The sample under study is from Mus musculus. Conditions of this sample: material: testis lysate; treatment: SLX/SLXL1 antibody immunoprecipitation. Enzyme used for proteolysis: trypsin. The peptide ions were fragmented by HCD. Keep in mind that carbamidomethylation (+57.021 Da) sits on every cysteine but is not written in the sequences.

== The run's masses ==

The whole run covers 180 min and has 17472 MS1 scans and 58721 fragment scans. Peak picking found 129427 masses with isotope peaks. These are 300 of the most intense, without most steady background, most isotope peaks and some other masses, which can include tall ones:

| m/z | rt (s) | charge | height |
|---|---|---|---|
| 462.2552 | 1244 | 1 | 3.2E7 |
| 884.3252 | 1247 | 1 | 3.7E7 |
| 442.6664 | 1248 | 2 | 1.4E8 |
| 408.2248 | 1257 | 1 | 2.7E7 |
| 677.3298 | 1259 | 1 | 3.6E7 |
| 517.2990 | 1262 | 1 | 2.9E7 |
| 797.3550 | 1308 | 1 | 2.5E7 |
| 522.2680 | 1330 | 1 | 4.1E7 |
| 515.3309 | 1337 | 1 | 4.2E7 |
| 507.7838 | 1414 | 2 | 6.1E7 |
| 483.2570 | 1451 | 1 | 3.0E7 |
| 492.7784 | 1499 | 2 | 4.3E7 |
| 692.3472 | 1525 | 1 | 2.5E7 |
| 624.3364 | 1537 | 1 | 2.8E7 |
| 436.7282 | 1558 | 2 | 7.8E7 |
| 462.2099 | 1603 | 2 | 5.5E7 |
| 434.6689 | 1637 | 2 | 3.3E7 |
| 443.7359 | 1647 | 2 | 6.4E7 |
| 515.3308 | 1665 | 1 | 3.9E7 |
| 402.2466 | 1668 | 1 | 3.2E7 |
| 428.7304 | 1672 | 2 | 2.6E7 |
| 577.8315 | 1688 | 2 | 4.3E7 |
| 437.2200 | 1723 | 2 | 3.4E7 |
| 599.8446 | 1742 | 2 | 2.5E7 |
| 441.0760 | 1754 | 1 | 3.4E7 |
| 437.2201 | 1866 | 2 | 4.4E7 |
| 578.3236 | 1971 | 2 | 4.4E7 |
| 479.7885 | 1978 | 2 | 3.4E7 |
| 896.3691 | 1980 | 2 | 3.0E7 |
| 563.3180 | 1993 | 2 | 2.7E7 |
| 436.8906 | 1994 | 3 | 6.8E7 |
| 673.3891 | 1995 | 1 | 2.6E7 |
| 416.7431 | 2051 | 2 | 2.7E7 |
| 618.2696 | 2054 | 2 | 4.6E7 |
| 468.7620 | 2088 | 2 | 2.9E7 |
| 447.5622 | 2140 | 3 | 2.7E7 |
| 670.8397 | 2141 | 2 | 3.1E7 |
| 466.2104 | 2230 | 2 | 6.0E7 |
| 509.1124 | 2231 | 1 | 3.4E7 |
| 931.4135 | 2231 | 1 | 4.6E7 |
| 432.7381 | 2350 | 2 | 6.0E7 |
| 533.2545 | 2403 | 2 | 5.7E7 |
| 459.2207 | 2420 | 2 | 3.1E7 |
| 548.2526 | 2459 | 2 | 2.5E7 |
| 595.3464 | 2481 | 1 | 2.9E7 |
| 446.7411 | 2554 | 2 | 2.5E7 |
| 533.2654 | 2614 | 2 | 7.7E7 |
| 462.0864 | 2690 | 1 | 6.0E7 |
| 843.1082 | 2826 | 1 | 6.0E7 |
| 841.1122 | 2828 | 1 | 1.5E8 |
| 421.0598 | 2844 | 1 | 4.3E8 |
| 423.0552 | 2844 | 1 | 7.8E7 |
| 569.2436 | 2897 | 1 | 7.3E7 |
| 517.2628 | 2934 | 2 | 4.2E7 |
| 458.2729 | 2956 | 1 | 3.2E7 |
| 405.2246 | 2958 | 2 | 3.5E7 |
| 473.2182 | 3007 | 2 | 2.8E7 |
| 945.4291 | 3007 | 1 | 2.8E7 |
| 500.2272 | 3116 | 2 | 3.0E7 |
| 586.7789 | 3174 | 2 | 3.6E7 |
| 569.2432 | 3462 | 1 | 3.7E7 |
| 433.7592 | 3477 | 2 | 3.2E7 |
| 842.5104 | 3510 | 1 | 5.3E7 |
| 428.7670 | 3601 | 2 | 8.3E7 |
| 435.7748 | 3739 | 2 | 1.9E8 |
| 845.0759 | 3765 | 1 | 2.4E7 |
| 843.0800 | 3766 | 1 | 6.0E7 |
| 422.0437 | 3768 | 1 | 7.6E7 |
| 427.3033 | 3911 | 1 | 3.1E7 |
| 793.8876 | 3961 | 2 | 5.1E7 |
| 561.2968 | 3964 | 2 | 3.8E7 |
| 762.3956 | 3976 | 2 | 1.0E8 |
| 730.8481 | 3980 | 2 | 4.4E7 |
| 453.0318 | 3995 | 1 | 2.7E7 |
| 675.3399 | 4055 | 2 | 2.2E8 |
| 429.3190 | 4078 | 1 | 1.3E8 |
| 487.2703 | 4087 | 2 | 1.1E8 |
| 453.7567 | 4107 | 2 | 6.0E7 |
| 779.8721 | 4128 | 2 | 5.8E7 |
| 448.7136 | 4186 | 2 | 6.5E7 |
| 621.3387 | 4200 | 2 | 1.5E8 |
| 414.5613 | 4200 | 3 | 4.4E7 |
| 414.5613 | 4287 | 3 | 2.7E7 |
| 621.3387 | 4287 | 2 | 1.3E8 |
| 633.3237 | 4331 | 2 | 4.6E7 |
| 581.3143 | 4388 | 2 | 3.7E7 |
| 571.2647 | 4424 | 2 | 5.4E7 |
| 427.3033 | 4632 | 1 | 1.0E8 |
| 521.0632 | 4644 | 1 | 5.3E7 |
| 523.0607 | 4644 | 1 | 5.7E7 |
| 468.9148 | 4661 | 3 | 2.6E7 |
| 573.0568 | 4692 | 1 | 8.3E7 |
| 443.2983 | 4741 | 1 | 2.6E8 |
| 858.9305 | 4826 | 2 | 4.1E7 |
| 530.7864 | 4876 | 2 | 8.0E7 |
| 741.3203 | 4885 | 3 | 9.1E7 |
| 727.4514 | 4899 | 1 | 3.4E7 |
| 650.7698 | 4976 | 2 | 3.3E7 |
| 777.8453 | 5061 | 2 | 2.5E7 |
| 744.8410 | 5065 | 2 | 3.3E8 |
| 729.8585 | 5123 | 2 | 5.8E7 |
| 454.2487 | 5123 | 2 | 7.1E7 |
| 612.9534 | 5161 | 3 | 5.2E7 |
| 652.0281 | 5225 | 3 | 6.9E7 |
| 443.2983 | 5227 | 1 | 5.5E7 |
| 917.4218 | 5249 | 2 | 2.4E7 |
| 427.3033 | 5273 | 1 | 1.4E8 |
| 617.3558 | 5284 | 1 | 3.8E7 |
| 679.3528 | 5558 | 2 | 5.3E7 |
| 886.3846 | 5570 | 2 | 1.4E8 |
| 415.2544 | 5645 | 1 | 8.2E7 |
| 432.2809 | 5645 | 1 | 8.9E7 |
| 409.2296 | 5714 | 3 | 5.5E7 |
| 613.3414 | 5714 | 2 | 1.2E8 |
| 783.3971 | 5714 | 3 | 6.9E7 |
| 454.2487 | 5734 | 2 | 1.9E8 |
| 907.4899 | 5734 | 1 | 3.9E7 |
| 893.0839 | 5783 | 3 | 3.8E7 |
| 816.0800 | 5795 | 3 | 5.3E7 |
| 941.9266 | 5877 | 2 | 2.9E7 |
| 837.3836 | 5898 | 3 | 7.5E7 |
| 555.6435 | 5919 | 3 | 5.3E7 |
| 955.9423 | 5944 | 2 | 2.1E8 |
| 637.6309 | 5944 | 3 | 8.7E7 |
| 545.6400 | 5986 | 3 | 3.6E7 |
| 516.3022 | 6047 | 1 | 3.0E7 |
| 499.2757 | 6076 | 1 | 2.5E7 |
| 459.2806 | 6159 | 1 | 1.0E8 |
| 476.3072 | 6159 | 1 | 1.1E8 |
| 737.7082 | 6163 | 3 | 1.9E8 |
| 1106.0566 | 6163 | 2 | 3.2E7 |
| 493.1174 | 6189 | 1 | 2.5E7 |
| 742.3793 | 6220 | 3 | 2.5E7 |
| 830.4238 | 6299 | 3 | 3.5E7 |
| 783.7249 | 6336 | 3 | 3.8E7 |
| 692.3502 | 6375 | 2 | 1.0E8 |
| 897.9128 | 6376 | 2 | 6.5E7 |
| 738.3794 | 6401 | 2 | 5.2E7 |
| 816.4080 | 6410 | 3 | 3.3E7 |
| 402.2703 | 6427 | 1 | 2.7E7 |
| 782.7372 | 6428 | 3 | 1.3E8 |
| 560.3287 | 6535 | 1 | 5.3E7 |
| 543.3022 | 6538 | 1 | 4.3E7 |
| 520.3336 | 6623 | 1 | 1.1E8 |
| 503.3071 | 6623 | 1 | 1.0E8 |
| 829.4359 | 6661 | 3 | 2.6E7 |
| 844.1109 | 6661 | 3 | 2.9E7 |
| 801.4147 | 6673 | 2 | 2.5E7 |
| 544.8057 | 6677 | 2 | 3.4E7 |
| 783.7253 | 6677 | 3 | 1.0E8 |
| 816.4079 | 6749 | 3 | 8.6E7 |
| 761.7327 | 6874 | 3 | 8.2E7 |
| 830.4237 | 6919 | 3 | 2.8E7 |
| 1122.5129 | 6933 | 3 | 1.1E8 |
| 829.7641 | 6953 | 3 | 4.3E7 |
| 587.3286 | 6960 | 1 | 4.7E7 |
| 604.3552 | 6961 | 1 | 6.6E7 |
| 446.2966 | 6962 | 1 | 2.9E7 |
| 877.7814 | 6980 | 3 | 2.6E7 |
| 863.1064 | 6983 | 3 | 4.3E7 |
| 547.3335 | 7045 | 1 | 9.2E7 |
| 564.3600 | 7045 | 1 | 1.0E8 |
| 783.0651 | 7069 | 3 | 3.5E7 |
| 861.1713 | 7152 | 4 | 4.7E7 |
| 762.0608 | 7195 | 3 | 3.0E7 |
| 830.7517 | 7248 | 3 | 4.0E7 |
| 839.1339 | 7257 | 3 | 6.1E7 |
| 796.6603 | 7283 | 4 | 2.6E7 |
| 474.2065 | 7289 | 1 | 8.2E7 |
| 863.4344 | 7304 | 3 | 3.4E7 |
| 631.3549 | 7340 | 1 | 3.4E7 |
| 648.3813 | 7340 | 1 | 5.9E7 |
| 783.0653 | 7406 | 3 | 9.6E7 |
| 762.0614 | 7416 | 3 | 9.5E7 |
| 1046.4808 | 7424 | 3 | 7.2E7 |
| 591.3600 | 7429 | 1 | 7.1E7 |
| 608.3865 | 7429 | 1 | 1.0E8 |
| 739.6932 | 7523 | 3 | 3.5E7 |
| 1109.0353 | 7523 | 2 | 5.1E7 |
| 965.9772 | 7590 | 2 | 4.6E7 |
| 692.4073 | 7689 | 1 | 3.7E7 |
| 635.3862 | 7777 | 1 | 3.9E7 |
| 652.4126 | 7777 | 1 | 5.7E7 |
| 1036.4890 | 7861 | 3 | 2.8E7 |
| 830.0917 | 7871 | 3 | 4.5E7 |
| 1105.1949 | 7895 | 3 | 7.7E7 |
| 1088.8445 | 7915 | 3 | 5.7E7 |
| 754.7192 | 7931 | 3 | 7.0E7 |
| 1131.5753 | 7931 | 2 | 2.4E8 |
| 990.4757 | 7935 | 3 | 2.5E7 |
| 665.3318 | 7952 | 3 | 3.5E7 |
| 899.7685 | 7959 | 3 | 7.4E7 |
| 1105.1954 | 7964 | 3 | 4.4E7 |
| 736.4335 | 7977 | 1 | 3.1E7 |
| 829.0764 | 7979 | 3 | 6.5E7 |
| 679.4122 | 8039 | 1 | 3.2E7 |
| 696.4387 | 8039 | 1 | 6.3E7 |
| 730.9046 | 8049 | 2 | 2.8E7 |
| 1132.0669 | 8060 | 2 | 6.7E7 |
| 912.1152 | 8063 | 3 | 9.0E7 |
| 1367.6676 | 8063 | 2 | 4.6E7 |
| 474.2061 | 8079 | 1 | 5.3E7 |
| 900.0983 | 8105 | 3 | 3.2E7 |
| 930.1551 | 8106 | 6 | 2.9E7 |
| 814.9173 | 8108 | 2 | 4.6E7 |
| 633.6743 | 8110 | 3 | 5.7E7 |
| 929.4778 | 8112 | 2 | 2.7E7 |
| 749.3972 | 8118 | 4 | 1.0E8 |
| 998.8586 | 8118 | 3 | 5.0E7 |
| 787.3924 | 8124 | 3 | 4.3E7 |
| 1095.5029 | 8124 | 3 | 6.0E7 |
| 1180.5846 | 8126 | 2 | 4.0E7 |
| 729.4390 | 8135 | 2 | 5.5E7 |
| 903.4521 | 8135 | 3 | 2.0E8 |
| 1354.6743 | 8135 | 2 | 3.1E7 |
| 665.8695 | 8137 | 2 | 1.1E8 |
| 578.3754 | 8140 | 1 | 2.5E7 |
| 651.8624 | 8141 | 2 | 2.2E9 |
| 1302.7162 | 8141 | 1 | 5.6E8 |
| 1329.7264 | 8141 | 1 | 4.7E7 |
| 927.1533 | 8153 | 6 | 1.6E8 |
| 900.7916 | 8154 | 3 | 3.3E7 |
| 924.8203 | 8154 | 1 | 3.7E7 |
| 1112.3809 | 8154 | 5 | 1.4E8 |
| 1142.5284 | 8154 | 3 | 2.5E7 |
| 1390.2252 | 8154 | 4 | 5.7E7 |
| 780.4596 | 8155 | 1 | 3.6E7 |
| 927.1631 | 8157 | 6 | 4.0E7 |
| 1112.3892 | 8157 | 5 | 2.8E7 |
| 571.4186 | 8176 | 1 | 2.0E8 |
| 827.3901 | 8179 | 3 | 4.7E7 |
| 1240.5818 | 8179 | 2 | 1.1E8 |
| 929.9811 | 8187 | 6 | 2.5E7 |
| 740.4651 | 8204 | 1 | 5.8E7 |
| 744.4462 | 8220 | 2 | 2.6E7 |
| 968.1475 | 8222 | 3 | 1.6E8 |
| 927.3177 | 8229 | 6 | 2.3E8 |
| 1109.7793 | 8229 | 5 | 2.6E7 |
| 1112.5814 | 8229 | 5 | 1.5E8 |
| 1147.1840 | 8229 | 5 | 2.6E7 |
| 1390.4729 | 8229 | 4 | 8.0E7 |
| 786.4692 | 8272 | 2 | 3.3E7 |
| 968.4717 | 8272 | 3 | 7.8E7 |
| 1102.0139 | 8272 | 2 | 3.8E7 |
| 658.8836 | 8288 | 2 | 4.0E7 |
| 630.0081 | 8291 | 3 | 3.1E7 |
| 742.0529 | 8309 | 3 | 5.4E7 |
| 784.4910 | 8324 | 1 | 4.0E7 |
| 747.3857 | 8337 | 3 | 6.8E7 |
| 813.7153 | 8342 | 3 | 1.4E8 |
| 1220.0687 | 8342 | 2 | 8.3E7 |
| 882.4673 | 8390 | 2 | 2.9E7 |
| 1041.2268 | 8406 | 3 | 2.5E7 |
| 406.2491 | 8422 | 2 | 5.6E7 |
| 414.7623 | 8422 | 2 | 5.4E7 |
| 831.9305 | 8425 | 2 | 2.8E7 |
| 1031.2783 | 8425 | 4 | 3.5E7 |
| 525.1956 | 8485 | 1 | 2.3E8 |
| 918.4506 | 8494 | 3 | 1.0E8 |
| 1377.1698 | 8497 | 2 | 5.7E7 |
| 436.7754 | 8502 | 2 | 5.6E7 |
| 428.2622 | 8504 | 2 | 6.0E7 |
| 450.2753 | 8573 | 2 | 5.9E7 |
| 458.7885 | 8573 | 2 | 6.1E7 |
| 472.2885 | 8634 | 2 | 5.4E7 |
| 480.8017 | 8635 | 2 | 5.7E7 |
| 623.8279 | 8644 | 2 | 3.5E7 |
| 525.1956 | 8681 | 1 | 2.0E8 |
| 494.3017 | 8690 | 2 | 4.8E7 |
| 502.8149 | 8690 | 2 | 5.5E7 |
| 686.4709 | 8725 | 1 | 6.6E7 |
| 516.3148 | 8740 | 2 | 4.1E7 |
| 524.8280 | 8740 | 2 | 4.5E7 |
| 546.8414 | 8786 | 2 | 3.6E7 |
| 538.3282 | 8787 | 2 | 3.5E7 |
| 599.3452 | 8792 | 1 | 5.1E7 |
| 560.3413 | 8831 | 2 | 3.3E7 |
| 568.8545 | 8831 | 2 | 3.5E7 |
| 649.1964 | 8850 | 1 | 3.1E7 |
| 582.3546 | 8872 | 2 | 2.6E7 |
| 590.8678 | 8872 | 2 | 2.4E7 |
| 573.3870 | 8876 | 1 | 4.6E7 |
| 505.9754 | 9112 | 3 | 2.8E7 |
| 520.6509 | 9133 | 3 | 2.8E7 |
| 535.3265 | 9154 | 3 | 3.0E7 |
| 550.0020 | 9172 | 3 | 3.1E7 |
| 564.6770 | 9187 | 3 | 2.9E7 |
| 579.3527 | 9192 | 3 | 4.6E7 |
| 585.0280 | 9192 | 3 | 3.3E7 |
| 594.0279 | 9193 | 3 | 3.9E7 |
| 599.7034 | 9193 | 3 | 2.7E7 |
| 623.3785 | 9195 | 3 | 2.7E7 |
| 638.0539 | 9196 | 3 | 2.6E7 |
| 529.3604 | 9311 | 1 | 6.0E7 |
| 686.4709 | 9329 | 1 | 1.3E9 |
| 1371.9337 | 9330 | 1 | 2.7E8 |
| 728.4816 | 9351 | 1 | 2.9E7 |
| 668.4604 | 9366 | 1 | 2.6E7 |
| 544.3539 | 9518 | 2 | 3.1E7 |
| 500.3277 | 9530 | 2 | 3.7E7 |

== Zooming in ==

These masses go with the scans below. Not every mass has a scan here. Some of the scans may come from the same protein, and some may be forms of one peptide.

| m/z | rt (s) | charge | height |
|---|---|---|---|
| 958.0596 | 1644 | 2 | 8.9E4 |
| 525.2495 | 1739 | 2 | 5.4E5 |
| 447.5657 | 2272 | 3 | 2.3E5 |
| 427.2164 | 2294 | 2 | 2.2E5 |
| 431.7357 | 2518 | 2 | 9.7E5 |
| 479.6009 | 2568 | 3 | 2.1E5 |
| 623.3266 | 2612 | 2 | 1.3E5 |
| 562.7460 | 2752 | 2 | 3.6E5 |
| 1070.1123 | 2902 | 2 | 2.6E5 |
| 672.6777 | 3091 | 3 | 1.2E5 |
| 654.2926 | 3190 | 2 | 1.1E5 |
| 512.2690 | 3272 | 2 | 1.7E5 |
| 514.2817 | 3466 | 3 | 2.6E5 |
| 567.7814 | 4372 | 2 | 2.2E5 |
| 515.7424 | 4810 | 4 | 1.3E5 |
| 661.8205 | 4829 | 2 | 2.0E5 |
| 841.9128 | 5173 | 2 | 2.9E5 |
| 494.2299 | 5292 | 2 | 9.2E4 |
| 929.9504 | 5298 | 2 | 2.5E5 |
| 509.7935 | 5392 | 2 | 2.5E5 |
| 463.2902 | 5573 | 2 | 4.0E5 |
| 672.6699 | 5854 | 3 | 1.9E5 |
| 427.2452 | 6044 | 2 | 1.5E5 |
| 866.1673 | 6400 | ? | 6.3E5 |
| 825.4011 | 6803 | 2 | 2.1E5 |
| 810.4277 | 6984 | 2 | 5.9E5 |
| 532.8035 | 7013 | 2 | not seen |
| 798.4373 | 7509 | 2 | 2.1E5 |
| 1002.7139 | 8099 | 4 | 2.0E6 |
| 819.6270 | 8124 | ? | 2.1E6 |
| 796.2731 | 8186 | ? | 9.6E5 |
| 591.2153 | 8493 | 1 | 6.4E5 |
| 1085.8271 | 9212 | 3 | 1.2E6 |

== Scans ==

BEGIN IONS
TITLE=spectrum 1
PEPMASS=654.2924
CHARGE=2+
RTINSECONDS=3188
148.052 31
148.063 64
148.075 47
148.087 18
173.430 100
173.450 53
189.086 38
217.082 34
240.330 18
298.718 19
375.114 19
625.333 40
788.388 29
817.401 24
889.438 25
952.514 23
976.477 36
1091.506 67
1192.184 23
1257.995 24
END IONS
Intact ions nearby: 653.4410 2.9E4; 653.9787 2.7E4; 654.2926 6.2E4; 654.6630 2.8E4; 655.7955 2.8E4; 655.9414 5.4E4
Ranked matches: {"SEDSTYTYVSR": "99%"}
Source protein: Disintegrin and metalloproteinase domain-containing protein 32 (Adam32, Q8K410)
Ion assignments:
mz,ion
1091.506,y9
625.333,y5
189.086,a2
976.477,y8
217.082,b2
788.388,y6
889.438,y7

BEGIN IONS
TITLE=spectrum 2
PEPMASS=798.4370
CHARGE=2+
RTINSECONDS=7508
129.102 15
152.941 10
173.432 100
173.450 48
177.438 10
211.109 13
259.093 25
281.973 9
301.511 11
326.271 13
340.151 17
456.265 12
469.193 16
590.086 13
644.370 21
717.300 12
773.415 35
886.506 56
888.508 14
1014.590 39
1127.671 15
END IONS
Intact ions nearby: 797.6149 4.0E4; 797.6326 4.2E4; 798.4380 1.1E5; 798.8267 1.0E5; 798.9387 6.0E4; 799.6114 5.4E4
Ranked matches: {"[Gln->pyro-Glu]-QVEELKLENLELR": "99%"}
Source protein: Cancer-associated gene 1 protein homolog (Cage1, Q5IR70)
Ion assignments:
mz,ion
886.506,y7
1014.590,y8
773.415,y6
259.093,internal-EE
644.370,y5
340.151,b3
469.193,b4
1127.671,y9
211.109,b2

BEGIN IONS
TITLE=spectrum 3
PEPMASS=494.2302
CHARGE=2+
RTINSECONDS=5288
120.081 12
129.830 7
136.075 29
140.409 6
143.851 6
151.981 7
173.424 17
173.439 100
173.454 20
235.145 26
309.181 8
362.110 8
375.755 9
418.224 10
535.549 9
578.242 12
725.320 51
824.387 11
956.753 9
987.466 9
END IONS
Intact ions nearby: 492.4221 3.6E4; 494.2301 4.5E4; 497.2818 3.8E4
Ranked matches: {"YVFCGWR": "99%"}
Source protein: Disintegrin and metalloproteinase domain-containing protein 32 (Adam32, Q8K410)
Ion assignments:
mz,ion
725.320,y5
136.075,Imm-Y
235.145,a2
120.081,Imm-F
578.242,y4
824.387,y6
418.224,y3

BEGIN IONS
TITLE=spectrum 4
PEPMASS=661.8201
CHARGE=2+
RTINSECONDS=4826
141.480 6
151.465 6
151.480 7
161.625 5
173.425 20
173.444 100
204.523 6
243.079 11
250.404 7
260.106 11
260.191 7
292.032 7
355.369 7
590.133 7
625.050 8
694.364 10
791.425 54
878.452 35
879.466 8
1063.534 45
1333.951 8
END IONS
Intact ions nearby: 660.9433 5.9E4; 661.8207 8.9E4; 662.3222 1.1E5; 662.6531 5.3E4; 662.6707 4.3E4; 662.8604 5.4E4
Ranked matches: {"VCGQSPPFQFR": "90%"}
Source protein: Calcium-binding and coiled-coil domain-containing protein 1 (Calcoco1, Q8CGU1)
Ion assignments:
mz,ion
791.425,y6
1063.534,y9
878.452,y7
260.106,b2
694.364,y5

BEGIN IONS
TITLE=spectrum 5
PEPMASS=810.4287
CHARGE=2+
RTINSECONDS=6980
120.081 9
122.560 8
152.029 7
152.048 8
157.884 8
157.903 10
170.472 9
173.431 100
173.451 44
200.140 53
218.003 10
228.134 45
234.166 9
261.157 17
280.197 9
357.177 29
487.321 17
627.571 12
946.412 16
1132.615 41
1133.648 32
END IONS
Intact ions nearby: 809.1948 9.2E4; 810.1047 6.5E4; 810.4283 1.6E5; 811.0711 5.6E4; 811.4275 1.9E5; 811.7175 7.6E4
Ranked matches: {"NIEMPTNYGILINK": "90%"}
Source protein: Disintegrin and metalloproteinase domain-containing protein 32 (Adam32, Q8K410)
Ion assignments:
mz,ion
200.140,a2
228.134,b2
1132.615,y10
357.177,b3
261.157,y2
487.321,y4
946.412,b8-NH3

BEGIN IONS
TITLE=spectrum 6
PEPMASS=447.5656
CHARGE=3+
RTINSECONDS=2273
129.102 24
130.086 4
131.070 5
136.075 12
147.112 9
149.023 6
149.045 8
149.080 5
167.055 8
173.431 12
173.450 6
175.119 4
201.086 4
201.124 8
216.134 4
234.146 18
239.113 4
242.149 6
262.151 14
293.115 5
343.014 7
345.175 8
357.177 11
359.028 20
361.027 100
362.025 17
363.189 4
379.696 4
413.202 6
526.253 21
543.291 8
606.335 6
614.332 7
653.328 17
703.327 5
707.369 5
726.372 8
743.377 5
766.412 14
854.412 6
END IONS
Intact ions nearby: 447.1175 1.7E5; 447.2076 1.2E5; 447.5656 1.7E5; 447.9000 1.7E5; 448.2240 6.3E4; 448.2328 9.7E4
Ranked matches: {"LQDLQEASAHTK": "99%"}
Source protein: Cancer-associated gene 1 protein homolog (Cage1, Q5IR70)
Ion assignments:
mz,ion
129.102,y1-H2O
526.253,y5-NH3
357.177,b3
147.112,y1
543.291,y5
614.332,y6
242.149,b2
854.412,y8-NH3
743.377,y7
363.189,y7-H2O(2+)
130.086,y1-NH3

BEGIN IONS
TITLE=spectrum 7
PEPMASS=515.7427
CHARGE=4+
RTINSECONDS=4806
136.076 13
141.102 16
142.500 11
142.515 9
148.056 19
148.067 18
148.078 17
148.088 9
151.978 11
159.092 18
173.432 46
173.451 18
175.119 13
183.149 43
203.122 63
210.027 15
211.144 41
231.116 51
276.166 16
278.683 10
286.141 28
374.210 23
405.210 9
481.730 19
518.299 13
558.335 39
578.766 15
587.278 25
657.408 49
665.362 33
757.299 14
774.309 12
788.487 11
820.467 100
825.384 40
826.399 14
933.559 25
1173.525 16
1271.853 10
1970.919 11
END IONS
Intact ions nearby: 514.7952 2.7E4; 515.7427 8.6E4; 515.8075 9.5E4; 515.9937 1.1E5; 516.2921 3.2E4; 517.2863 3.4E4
Ranked matches: {"IWTAHYDPNHCFIETR": "99%"}
Source protein: Alpha-1,3/1,6-mannosyltransferase ALG2 (Alg2, Q9DBE8)
Ion assignments:
mz,ion
825.384,y6
665.362,y5
587.278,y9(2+)
481.730,y7(2+)
159.092,Imm-W
276.166,y2
578.766,y9-NH3(2+)
175.119,y1
518.299,y4
136.076,Imm-Y
405.210,y3

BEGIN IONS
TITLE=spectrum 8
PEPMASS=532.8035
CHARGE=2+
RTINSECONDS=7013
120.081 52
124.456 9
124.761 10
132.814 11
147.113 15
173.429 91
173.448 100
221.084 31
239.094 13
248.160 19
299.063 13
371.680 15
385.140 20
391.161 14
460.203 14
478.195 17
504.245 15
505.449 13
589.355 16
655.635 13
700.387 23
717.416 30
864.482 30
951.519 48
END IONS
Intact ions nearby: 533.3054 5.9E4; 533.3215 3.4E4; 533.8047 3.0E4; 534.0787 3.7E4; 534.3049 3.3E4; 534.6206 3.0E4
Ranked matches: {"LSFQDILTK": "99%"}
Source protein: Membrane-spanning 4-domains, subfamily A, member 14 (Ms4a14, A0A087WSD2)
Ion assignments:
mz,ion
120.081,Imm-F
951.519,y8
864.482,y7
717.416,y6
700.387,y6-NH3
248.160,y2
478.195,internal-SFQD
589.355,y5
147.113,y1
504.245,internal-FQDI
391.161,internal-FQD

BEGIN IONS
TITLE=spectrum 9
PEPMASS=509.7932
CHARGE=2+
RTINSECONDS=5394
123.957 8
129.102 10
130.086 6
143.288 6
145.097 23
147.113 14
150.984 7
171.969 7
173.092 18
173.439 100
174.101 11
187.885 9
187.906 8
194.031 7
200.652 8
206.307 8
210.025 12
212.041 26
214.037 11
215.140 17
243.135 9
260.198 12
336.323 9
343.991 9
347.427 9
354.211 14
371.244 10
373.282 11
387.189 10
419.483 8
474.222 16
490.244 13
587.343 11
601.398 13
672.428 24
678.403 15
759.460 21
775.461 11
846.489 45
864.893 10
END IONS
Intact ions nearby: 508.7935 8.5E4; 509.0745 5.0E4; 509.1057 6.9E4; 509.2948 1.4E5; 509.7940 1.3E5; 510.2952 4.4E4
Ranked matches: {"ATSSALDLLK": "99%"}
Source protein: Cancer-associated gene 1 protein homolog (Cage1, Q5IR70)
Ion assignments:
mz,ion
846.489,y8
672.428,y6
145.097,a2
759.460,y7
173.092,b2
147.113,y1
601.398,y5
260.198,y2
373.282,y3
129.102,y1-H2O
387.189,internal-SALD
130.086,y1-NH3

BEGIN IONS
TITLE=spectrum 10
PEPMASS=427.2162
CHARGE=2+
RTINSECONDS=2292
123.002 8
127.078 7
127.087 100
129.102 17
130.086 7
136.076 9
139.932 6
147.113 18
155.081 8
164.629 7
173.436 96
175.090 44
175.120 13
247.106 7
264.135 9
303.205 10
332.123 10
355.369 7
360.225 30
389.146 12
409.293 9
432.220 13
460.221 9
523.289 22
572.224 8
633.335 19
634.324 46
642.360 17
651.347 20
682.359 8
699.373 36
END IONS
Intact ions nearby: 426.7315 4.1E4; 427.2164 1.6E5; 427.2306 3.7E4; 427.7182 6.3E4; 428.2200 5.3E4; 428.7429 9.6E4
Ranked matches: {"AMQYGGVK": "99%"}
Source protein: Disintegrin and metalloproteinase domain-containing protein 32 (Adam32, Q8K410)
Ion assignments:
mz,ion
634.324,y6-NH3
175.090,a2
360.225,y4
523.289,y5
651.347,y6
147.113,y1
129.102,y1-H2O
303.205,y3
136.076,Imm-Y
130.086,y1-NH3

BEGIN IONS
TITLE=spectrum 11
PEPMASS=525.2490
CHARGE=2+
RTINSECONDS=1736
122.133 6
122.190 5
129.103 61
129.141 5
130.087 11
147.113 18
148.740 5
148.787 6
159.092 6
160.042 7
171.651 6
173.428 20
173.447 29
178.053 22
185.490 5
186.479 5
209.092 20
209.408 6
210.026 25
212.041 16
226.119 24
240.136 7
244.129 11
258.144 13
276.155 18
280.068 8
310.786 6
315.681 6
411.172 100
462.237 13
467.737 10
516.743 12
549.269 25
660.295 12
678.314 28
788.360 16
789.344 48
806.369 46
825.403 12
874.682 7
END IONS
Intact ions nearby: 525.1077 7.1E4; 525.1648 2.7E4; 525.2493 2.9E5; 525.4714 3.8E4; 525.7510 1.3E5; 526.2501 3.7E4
Ranked matches: {"DKQESWEK": "90%"}
Source protein: Coiled-coil domain-containing protein 13 (Ccdc13, D3YV10)
Ion assignments:
mz,ion
129.103,y1-H2O
789.344,y6-NH3
806.369,y6
678.314,y5
549.269,y4
226.119,b2-H2O
147.113,y1
276.155,y2
788.360,y6-H2O
462.237,y3
258.144,y2-H2O
660.295,y5-H2O
516.743,parent-NH3(2+)
130.087,y1-NH3
244.129,b2
467.737,y7(2+)
159.092,Imm-W

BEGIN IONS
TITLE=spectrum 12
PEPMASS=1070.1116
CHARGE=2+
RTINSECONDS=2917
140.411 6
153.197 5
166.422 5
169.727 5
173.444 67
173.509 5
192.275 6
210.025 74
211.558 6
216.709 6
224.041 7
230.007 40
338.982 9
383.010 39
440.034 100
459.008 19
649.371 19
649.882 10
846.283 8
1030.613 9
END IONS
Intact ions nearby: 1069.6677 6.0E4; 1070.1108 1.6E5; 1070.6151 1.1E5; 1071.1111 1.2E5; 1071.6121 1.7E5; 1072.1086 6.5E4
Ranked matches: none found

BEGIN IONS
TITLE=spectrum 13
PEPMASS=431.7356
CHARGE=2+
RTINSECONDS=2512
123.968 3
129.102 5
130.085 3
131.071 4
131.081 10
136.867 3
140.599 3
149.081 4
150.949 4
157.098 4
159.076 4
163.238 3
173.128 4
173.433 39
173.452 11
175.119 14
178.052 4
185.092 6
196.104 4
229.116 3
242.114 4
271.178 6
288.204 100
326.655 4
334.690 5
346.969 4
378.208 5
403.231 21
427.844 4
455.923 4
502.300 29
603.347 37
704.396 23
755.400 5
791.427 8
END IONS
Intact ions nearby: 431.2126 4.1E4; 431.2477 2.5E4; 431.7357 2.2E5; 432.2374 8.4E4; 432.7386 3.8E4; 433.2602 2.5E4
Ranked matches: {"ASLESSLR": "70%", "another sequence or form": "30%"}
Source protein: Uncharacterized protein (Rnf146, Q9CTM5), if the peptide is right
Ion assignments:
mz,ion
288.204,y2
704.396,y6
175.119,y1
131.081,a2
791.427,y7
271.178,y2-NH3
159.076,b2

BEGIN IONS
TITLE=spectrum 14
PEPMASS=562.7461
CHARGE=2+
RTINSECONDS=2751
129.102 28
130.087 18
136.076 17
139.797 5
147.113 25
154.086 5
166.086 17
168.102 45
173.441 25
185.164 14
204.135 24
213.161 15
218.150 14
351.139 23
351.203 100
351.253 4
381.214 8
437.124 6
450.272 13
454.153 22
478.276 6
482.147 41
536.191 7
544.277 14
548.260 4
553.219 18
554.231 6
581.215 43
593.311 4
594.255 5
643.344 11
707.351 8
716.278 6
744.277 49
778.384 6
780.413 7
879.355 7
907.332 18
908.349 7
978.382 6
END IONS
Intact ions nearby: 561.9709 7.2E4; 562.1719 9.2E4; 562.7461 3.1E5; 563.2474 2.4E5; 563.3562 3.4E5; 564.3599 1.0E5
Ranked matches: {"CSN[Ammonia-loss]HVYYAK": "75%", "another sequence or form": "25%"}
Source protein: Acrosin-binding protein (Acrbp, Q3V140), if the peptide is right
Ion assignments:
mz,ion
744.277,b6
581.215,b5
482.147,b4
129.102,y1-H2O
147.113,y1
454.153,a4
907.332,b7
553.219,a5
130.087,y1-NH3
136.076,Imm-Y
218.150,y2
544.277,y4
643.344,y5
381.214,y3
780.413,y6
554.231,parent-NH3(2+)
978.382,b8
716.278,a6

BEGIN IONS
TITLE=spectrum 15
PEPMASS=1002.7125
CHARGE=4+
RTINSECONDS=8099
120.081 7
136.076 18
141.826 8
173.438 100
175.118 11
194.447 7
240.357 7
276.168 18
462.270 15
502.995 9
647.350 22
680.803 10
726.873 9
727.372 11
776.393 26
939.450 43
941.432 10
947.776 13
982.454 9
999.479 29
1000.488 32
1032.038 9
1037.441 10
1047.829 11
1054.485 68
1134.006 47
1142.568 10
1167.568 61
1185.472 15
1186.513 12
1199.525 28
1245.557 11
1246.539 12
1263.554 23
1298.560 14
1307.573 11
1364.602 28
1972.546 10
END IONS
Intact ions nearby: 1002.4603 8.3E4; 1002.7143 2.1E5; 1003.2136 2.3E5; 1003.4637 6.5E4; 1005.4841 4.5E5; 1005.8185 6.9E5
Ranked matches: {"DSTTDHLNDADLSSIIHQTSDMQSNLLDYENASVTR at M+1": "90%"}
Source protein: Membrane-spanning 4-domains, subfamily A, member 14 (Ms4a14, A0A087WSD2)
Ion assignments:
mz,ion
1054.485,y9
1167.568,y10
1134.006,b21(2+)
939.450,y8
1199.525,b22(2+)
776.393,y7
1263.554,b23(2+)
647.350,y6
276.168,y2
136.076,Imm-Y
462.270,y4
1185.472,b11
1298.560,b12
175.118,y1
1037.441,y9-NH3
982.454,b18(2+)

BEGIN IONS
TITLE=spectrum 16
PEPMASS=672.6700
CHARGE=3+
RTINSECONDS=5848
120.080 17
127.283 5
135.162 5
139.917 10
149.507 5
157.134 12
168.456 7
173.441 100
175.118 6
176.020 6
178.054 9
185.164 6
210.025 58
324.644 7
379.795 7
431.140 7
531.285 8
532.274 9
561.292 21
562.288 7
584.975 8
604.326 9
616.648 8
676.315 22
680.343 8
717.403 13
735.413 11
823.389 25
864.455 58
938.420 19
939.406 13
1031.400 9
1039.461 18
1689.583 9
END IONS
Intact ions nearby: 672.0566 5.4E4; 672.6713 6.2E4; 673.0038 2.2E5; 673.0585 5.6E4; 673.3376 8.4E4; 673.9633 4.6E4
Ranked matches: {"ALQAHTIEITDFDADEVK": "90%"}
Source protein: Cancer-associated gene 1 protein homolog (Cage1, Q5IR70)
Ion assignments:
mz,ion
864.455,b8
823.389,y7
676.315,y6
561.292,y5
938.420,y8
1039.461,y9
120.080,Imm-F
717.403,b7-H2O
157.134,a2
735.413,b7
604.326,b6-H2O
531.285,b10-NH3(2+)
431.140,internal-DADE

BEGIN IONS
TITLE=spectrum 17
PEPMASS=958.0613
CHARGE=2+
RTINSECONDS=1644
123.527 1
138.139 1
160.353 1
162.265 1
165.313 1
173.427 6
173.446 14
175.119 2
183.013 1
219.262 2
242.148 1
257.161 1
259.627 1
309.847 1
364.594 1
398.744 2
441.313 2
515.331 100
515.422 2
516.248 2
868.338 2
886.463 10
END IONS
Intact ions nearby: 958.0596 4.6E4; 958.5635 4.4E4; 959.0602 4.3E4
Ranked matches: {"RTINILQYVTPTAVGIR": "35%", "another sequence or form": "65%"}
Source protein: XK-related protein 6 (Xkr6, E9Q6C8), if the peptide is right
Ion assignments:
mz,ion
515.331,y5
398.744,y8-H2O(2+)
175.119,y1
242.148,internal-LQ

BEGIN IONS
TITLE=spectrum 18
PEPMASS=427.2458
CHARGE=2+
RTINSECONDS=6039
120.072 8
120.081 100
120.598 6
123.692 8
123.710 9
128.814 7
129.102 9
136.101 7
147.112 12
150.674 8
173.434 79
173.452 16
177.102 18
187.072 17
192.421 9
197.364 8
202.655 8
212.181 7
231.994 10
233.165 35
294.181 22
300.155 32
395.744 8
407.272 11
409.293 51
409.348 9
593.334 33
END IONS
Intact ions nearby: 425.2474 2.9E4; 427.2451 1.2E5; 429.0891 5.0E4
Ranked matches: no confident match

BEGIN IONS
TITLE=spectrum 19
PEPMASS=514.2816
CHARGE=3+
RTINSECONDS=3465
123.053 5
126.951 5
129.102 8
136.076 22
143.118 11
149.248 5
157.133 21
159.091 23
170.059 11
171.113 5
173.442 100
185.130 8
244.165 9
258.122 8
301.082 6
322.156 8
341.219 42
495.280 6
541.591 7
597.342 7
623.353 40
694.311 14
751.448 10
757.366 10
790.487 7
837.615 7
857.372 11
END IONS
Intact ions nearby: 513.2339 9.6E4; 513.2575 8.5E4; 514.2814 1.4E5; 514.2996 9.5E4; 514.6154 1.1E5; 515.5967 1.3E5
Ranked matches: {"LSWFQQKPGQPPK": "90%"}
Ion assignments:
mz,ion
341.219,y3
623.353,y6
159.091,Imm-W
751.448,y7
244.165,y2
129.102,y1-H2O
171.113,y3(2+)

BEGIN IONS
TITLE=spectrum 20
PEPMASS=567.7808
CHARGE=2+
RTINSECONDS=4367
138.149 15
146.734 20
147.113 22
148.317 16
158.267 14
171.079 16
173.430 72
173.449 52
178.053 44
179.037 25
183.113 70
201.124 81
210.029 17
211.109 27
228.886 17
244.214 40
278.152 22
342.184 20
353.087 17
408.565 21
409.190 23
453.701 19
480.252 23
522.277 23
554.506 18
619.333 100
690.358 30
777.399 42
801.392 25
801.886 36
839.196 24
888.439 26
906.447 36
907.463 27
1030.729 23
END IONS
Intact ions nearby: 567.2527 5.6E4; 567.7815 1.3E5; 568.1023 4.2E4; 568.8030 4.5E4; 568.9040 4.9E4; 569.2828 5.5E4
Ranked matches: {"EVESAPLMMK": "99%"}
Source protein: Acrosin-binding protein (Acrbp, Q3V140)
Ion assignments:
mz,ion
619.333,y5
201.124,a2
777.399,y7
906.447,y8
690.358,y6
211.109,b2-H2O
888.439,y8-H2O
522.277,y4
409.190,y3
147.113,y1
278.152,y2
342.184,internal-PLM

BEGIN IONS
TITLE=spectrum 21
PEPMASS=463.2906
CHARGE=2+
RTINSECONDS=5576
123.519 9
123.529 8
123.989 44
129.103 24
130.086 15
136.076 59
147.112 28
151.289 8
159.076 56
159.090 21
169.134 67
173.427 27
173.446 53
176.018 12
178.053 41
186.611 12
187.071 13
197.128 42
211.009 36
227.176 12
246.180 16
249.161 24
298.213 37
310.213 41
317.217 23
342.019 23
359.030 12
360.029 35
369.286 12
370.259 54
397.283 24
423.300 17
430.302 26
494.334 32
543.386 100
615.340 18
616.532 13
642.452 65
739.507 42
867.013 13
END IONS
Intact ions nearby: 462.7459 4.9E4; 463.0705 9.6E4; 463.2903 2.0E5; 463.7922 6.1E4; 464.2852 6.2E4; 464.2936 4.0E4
Ranked matches: {"DAPVLLAVK": "99%"}
Source protein: Cancer-associated gene 1 protein homolog (Cage1, Q5IR70)
Ion assignments:
mz,ion
543.386,y5
642.452,y6
159.076,a2
370.259,y7(2+)
739.507,y7
310.213,internal-PVL
298.213,internal-LLA
494.334,internal-PVLLA
147.112,y1
430.302,y4
129.103,y1-H2O
317.217,y3
246.180,y2
130.086,y1-NH3
187.071,b2

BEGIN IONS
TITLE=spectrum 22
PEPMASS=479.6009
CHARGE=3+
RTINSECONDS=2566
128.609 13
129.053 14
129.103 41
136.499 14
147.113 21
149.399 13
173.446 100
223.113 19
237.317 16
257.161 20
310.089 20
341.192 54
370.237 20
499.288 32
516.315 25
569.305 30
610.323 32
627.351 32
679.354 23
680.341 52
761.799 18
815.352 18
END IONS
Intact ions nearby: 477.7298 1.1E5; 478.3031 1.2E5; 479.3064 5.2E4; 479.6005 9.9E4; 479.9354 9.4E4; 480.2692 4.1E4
Ranked matches: {"KQELQIQDLHGK": "99%"}
Source protein: Cancer-associated gene 1 protein homolog (Cage1, Q5IR70)
Ion assignments:
mz,ion
341.192,y3
680.341,y6-NH3
129.103,y1-H2O
627.351,b5
499.288,b4
610.323,b5-NH3
569.305,y5
679.354,y6-H2O
147.113,y1
257.161,b2

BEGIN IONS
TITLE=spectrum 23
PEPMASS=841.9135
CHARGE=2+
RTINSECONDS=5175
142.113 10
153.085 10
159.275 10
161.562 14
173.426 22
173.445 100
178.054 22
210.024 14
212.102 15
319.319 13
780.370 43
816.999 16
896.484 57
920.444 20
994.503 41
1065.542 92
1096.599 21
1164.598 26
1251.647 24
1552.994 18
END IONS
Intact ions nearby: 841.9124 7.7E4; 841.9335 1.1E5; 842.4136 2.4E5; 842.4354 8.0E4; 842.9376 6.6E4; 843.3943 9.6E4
Ranked matches: {"GYPNSVATLSTCSGLR": "90%"}
Source protein: Disintegrin and metalloproteinase domain-containing protein 32 (Adam32, Q8K410)
Ion assignments:
mz,ion
1065.542,y10
780.370,y7
994.503,y9
1164.598,y11
1251.647,y12

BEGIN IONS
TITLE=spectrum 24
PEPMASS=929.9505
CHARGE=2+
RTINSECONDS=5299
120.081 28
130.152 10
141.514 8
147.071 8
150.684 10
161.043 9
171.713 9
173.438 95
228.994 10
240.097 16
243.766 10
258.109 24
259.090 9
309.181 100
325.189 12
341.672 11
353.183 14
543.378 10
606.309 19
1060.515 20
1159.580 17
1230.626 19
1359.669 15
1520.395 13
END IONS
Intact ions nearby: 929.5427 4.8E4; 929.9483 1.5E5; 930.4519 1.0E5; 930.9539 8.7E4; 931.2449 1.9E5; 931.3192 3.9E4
Ranked matches: {"EQLEEAVEPDITQETK": "90%"}
Source protein: Cancer-associated gene 1 protein homolog (Cage1, Q5IR70)
Ion assignments:
mz,ion
258.109,b2
1060.515,y9
1230.626,y11
606.309,y5
1159.580,y10
240.097,b2-H2O
1359.669,y12
353.183,b3-H2O

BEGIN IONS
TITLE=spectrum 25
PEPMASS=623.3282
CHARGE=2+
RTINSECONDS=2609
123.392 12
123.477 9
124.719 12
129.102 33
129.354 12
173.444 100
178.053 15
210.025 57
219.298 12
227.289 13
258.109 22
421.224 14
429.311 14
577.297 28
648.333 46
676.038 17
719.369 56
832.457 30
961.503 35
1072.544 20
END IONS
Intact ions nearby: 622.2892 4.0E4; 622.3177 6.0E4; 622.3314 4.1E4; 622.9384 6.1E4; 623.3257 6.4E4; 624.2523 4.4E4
Ranked matches: {"GVQELAASSQQK": "90%"}
Source protein: Calcium-binding and coiled-coil domain-containing protein 1 (Calcoco1, Q8CGU1)
Ion assignments:
mz,ion
719.369,y7
648.333,y6
961.503,y9
129.102,a2
832.457,y8
577.297,y5
258.109,internal-QE
1072.544,y10-NH3

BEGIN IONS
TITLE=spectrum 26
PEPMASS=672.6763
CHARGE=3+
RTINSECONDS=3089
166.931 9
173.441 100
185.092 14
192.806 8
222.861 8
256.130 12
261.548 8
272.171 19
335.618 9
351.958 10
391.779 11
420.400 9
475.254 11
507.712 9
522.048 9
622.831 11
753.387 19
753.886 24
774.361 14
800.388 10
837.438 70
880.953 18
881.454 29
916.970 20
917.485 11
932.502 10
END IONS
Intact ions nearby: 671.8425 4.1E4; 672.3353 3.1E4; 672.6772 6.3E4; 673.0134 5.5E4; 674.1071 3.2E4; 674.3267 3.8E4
Ranked matches: {"SPASPAPEAVQRPEPTEPR": "90%"}
Source protein: Protein kintoun (Dnaaf2, Q8BPI1)
Ion assignments:
mz,ion
837.438,y15(2+)
881.454,y16(2+) M+1
753.886,y13(2+) M+1
272.171,y2
753.387,y13(2+)
880.953,y16(2+)
185.092,b2
256.130,b3

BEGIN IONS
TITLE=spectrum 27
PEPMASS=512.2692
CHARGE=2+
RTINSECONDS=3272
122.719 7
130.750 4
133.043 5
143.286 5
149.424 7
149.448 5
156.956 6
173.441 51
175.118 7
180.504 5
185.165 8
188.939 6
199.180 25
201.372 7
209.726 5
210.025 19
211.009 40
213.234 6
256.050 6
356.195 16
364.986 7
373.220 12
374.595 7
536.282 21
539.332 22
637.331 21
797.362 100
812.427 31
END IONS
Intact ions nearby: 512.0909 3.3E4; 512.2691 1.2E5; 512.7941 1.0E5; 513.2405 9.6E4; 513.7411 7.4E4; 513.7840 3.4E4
Ranked matches: {"LICTYPTR": "99%"}
Source protein: Disintegrin and metalloproteinase domain-containing protein 32 (Adam32, Q8K410)
Ion assignments:
mz,ion
797.362,y6
199.180,a2
536.282,y4
637.331,y5
356.195,y3-NH3
373.220,y3
175.118,y1
133.043,Imm-C(cam)

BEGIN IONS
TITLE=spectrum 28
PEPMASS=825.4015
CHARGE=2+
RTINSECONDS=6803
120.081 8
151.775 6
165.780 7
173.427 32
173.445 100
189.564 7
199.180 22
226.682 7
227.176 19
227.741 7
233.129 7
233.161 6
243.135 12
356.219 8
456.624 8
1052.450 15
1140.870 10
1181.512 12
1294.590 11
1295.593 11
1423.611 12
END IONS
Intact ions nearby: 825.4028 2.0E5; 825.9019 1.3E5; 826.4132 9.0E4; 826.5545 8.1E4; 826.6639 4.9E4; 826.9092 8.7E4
Ranked matches: {"ILELEDDIQTMSDK": "90%"}
Source protein: Calcium-binding and coiled-coil domain-containing protein 1 (Calcoco1, Q8CGU1)
Ion assignments:
mz,ion
199.180,a2
227.176,b2
1052.450,y9
1181.512,y10
1423.611,y12
1295.593,y11 M+1
1294.590,y11
356.219,b3

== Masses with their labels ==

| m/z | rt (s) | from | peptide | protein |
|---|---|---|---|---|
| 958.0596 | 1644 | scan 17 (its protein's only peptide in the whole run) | RTINILQYVTPTAVGIR (only a guess) | Xkr6, if the peptide is right (rests on one peptide) |
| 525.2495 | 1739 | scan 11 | DKQESWEK | Ccdc13 |
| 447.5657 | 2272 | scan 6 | LQDLQEASAHTK | Cage1 |
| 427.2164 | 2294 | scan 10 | AMQYGGVK | Adam32 |
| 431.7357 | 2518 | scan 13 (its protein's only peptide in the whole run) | ASLESSLR (uncertain) | Rnf146, if the peptide is right (rests on one peptide) |
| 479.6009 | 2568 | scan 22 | KQELQIQDLHGK | Cage1 |
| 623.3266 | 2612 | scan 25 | GVQELAASSQQK | Calcoco1 |
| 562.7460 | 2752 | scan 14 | CSN[Ammonia-loss]HVYYAK (uncertain) | Acrbp, if the peptide is right |
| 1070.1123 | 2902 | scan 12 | not assigned | - |
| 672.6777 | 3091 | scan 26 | SPASPAPEAVQRPEPTEPR | Dnaaf2 |
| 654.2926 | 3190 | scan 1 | SEDSTYTYVSR | Adam32 |
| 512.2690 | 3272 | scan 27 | LICTYPTR | Adam32 |
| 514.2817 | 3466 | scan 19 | LSWFQQKPGQPPK | - |
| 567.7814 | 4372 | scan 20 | EVESAPLMMK | Acrbp |
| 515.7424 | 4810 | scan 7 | IWTAHYDPNHCFIETR | Alg2 |
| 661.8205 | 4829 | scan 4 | VCGQSPPFQFR | Calcoco1 |
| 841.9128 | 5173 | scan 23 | GYPNSVATLSTCSGLR | Adam32 |
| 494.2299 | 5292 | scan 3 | YVFCGWR | Adam32 |
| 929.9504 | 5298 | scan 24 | EQLEEAVEPDITQETK | Cage1 |
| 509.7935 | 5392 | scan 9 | ATSSALDLLK | Cage1 |
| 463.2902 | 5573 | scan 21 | DAPVLLAVK | Cage1 |
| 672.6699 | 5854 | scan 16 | ALQAHTIEITDFDADEVK | Cage1 |
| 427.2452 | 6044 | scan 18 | not assigned | - |
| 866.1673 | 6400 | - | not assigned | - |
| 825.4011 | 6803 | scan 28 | ILELEDDIQTMSDK | Calcoco1 |
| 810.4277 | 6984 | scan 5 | NIEMPTNYGILINK | Adam32 |
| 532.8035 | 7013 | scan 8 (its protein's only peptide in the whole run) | LSFQDILTK | Ms4a14 (rests on one peptide) |
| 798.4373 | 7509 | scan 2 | [Gln->pyro-Glu]-QVEELKLENLELR | Cage1 |
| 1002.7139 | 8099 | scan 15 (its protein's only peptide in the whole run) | DSTTDHLNDADLSSIIHQTSDMQSNLLDYENASVTR at M+1 | Ms4a14 (rests on one peptide) |
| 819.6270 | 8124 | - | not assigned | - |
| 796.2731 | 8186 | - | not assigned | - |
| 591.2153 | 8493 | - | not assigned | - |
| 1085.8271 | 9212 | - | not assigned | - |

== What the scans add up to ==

- Scans 1, 3, 5, 10, 23 and 27: 6 peptides of Disintegrin and metalloproteinase domain-containing protein 32 (Adam32, Q8K410). These scans cover residues 104-119, 162-175, 351-358, 543-549, 556-563 and 731-741 of its 754 residues.
- Scans 2, 6, 9, 16, 21, 22 and 24: 7 peptides of Cancer-associated gene 1 protein homolog (Cage1, Q5IR70). These scans cover residues 327-338, 391-402, 474-483, 545-557, 579-594, 697-714 and 718-726 of its 849 residues.
- Scans 4, 25 and 28: 3 peptides of Calcium-binding and coiled-coil domain-containing protein 1 (Calcoco1, Q8CGU1). These scans cover residues 109-119, 230-243 and 347-358 of its 691 residues.
- Scans 8 and 15: 2 peptides of Membrane-spanning 4-domains, subfamily A, member 14 (Ms4a14, A0A087WSD2). These scans cover residues 307-342 and 703-711 of its 1232 residues.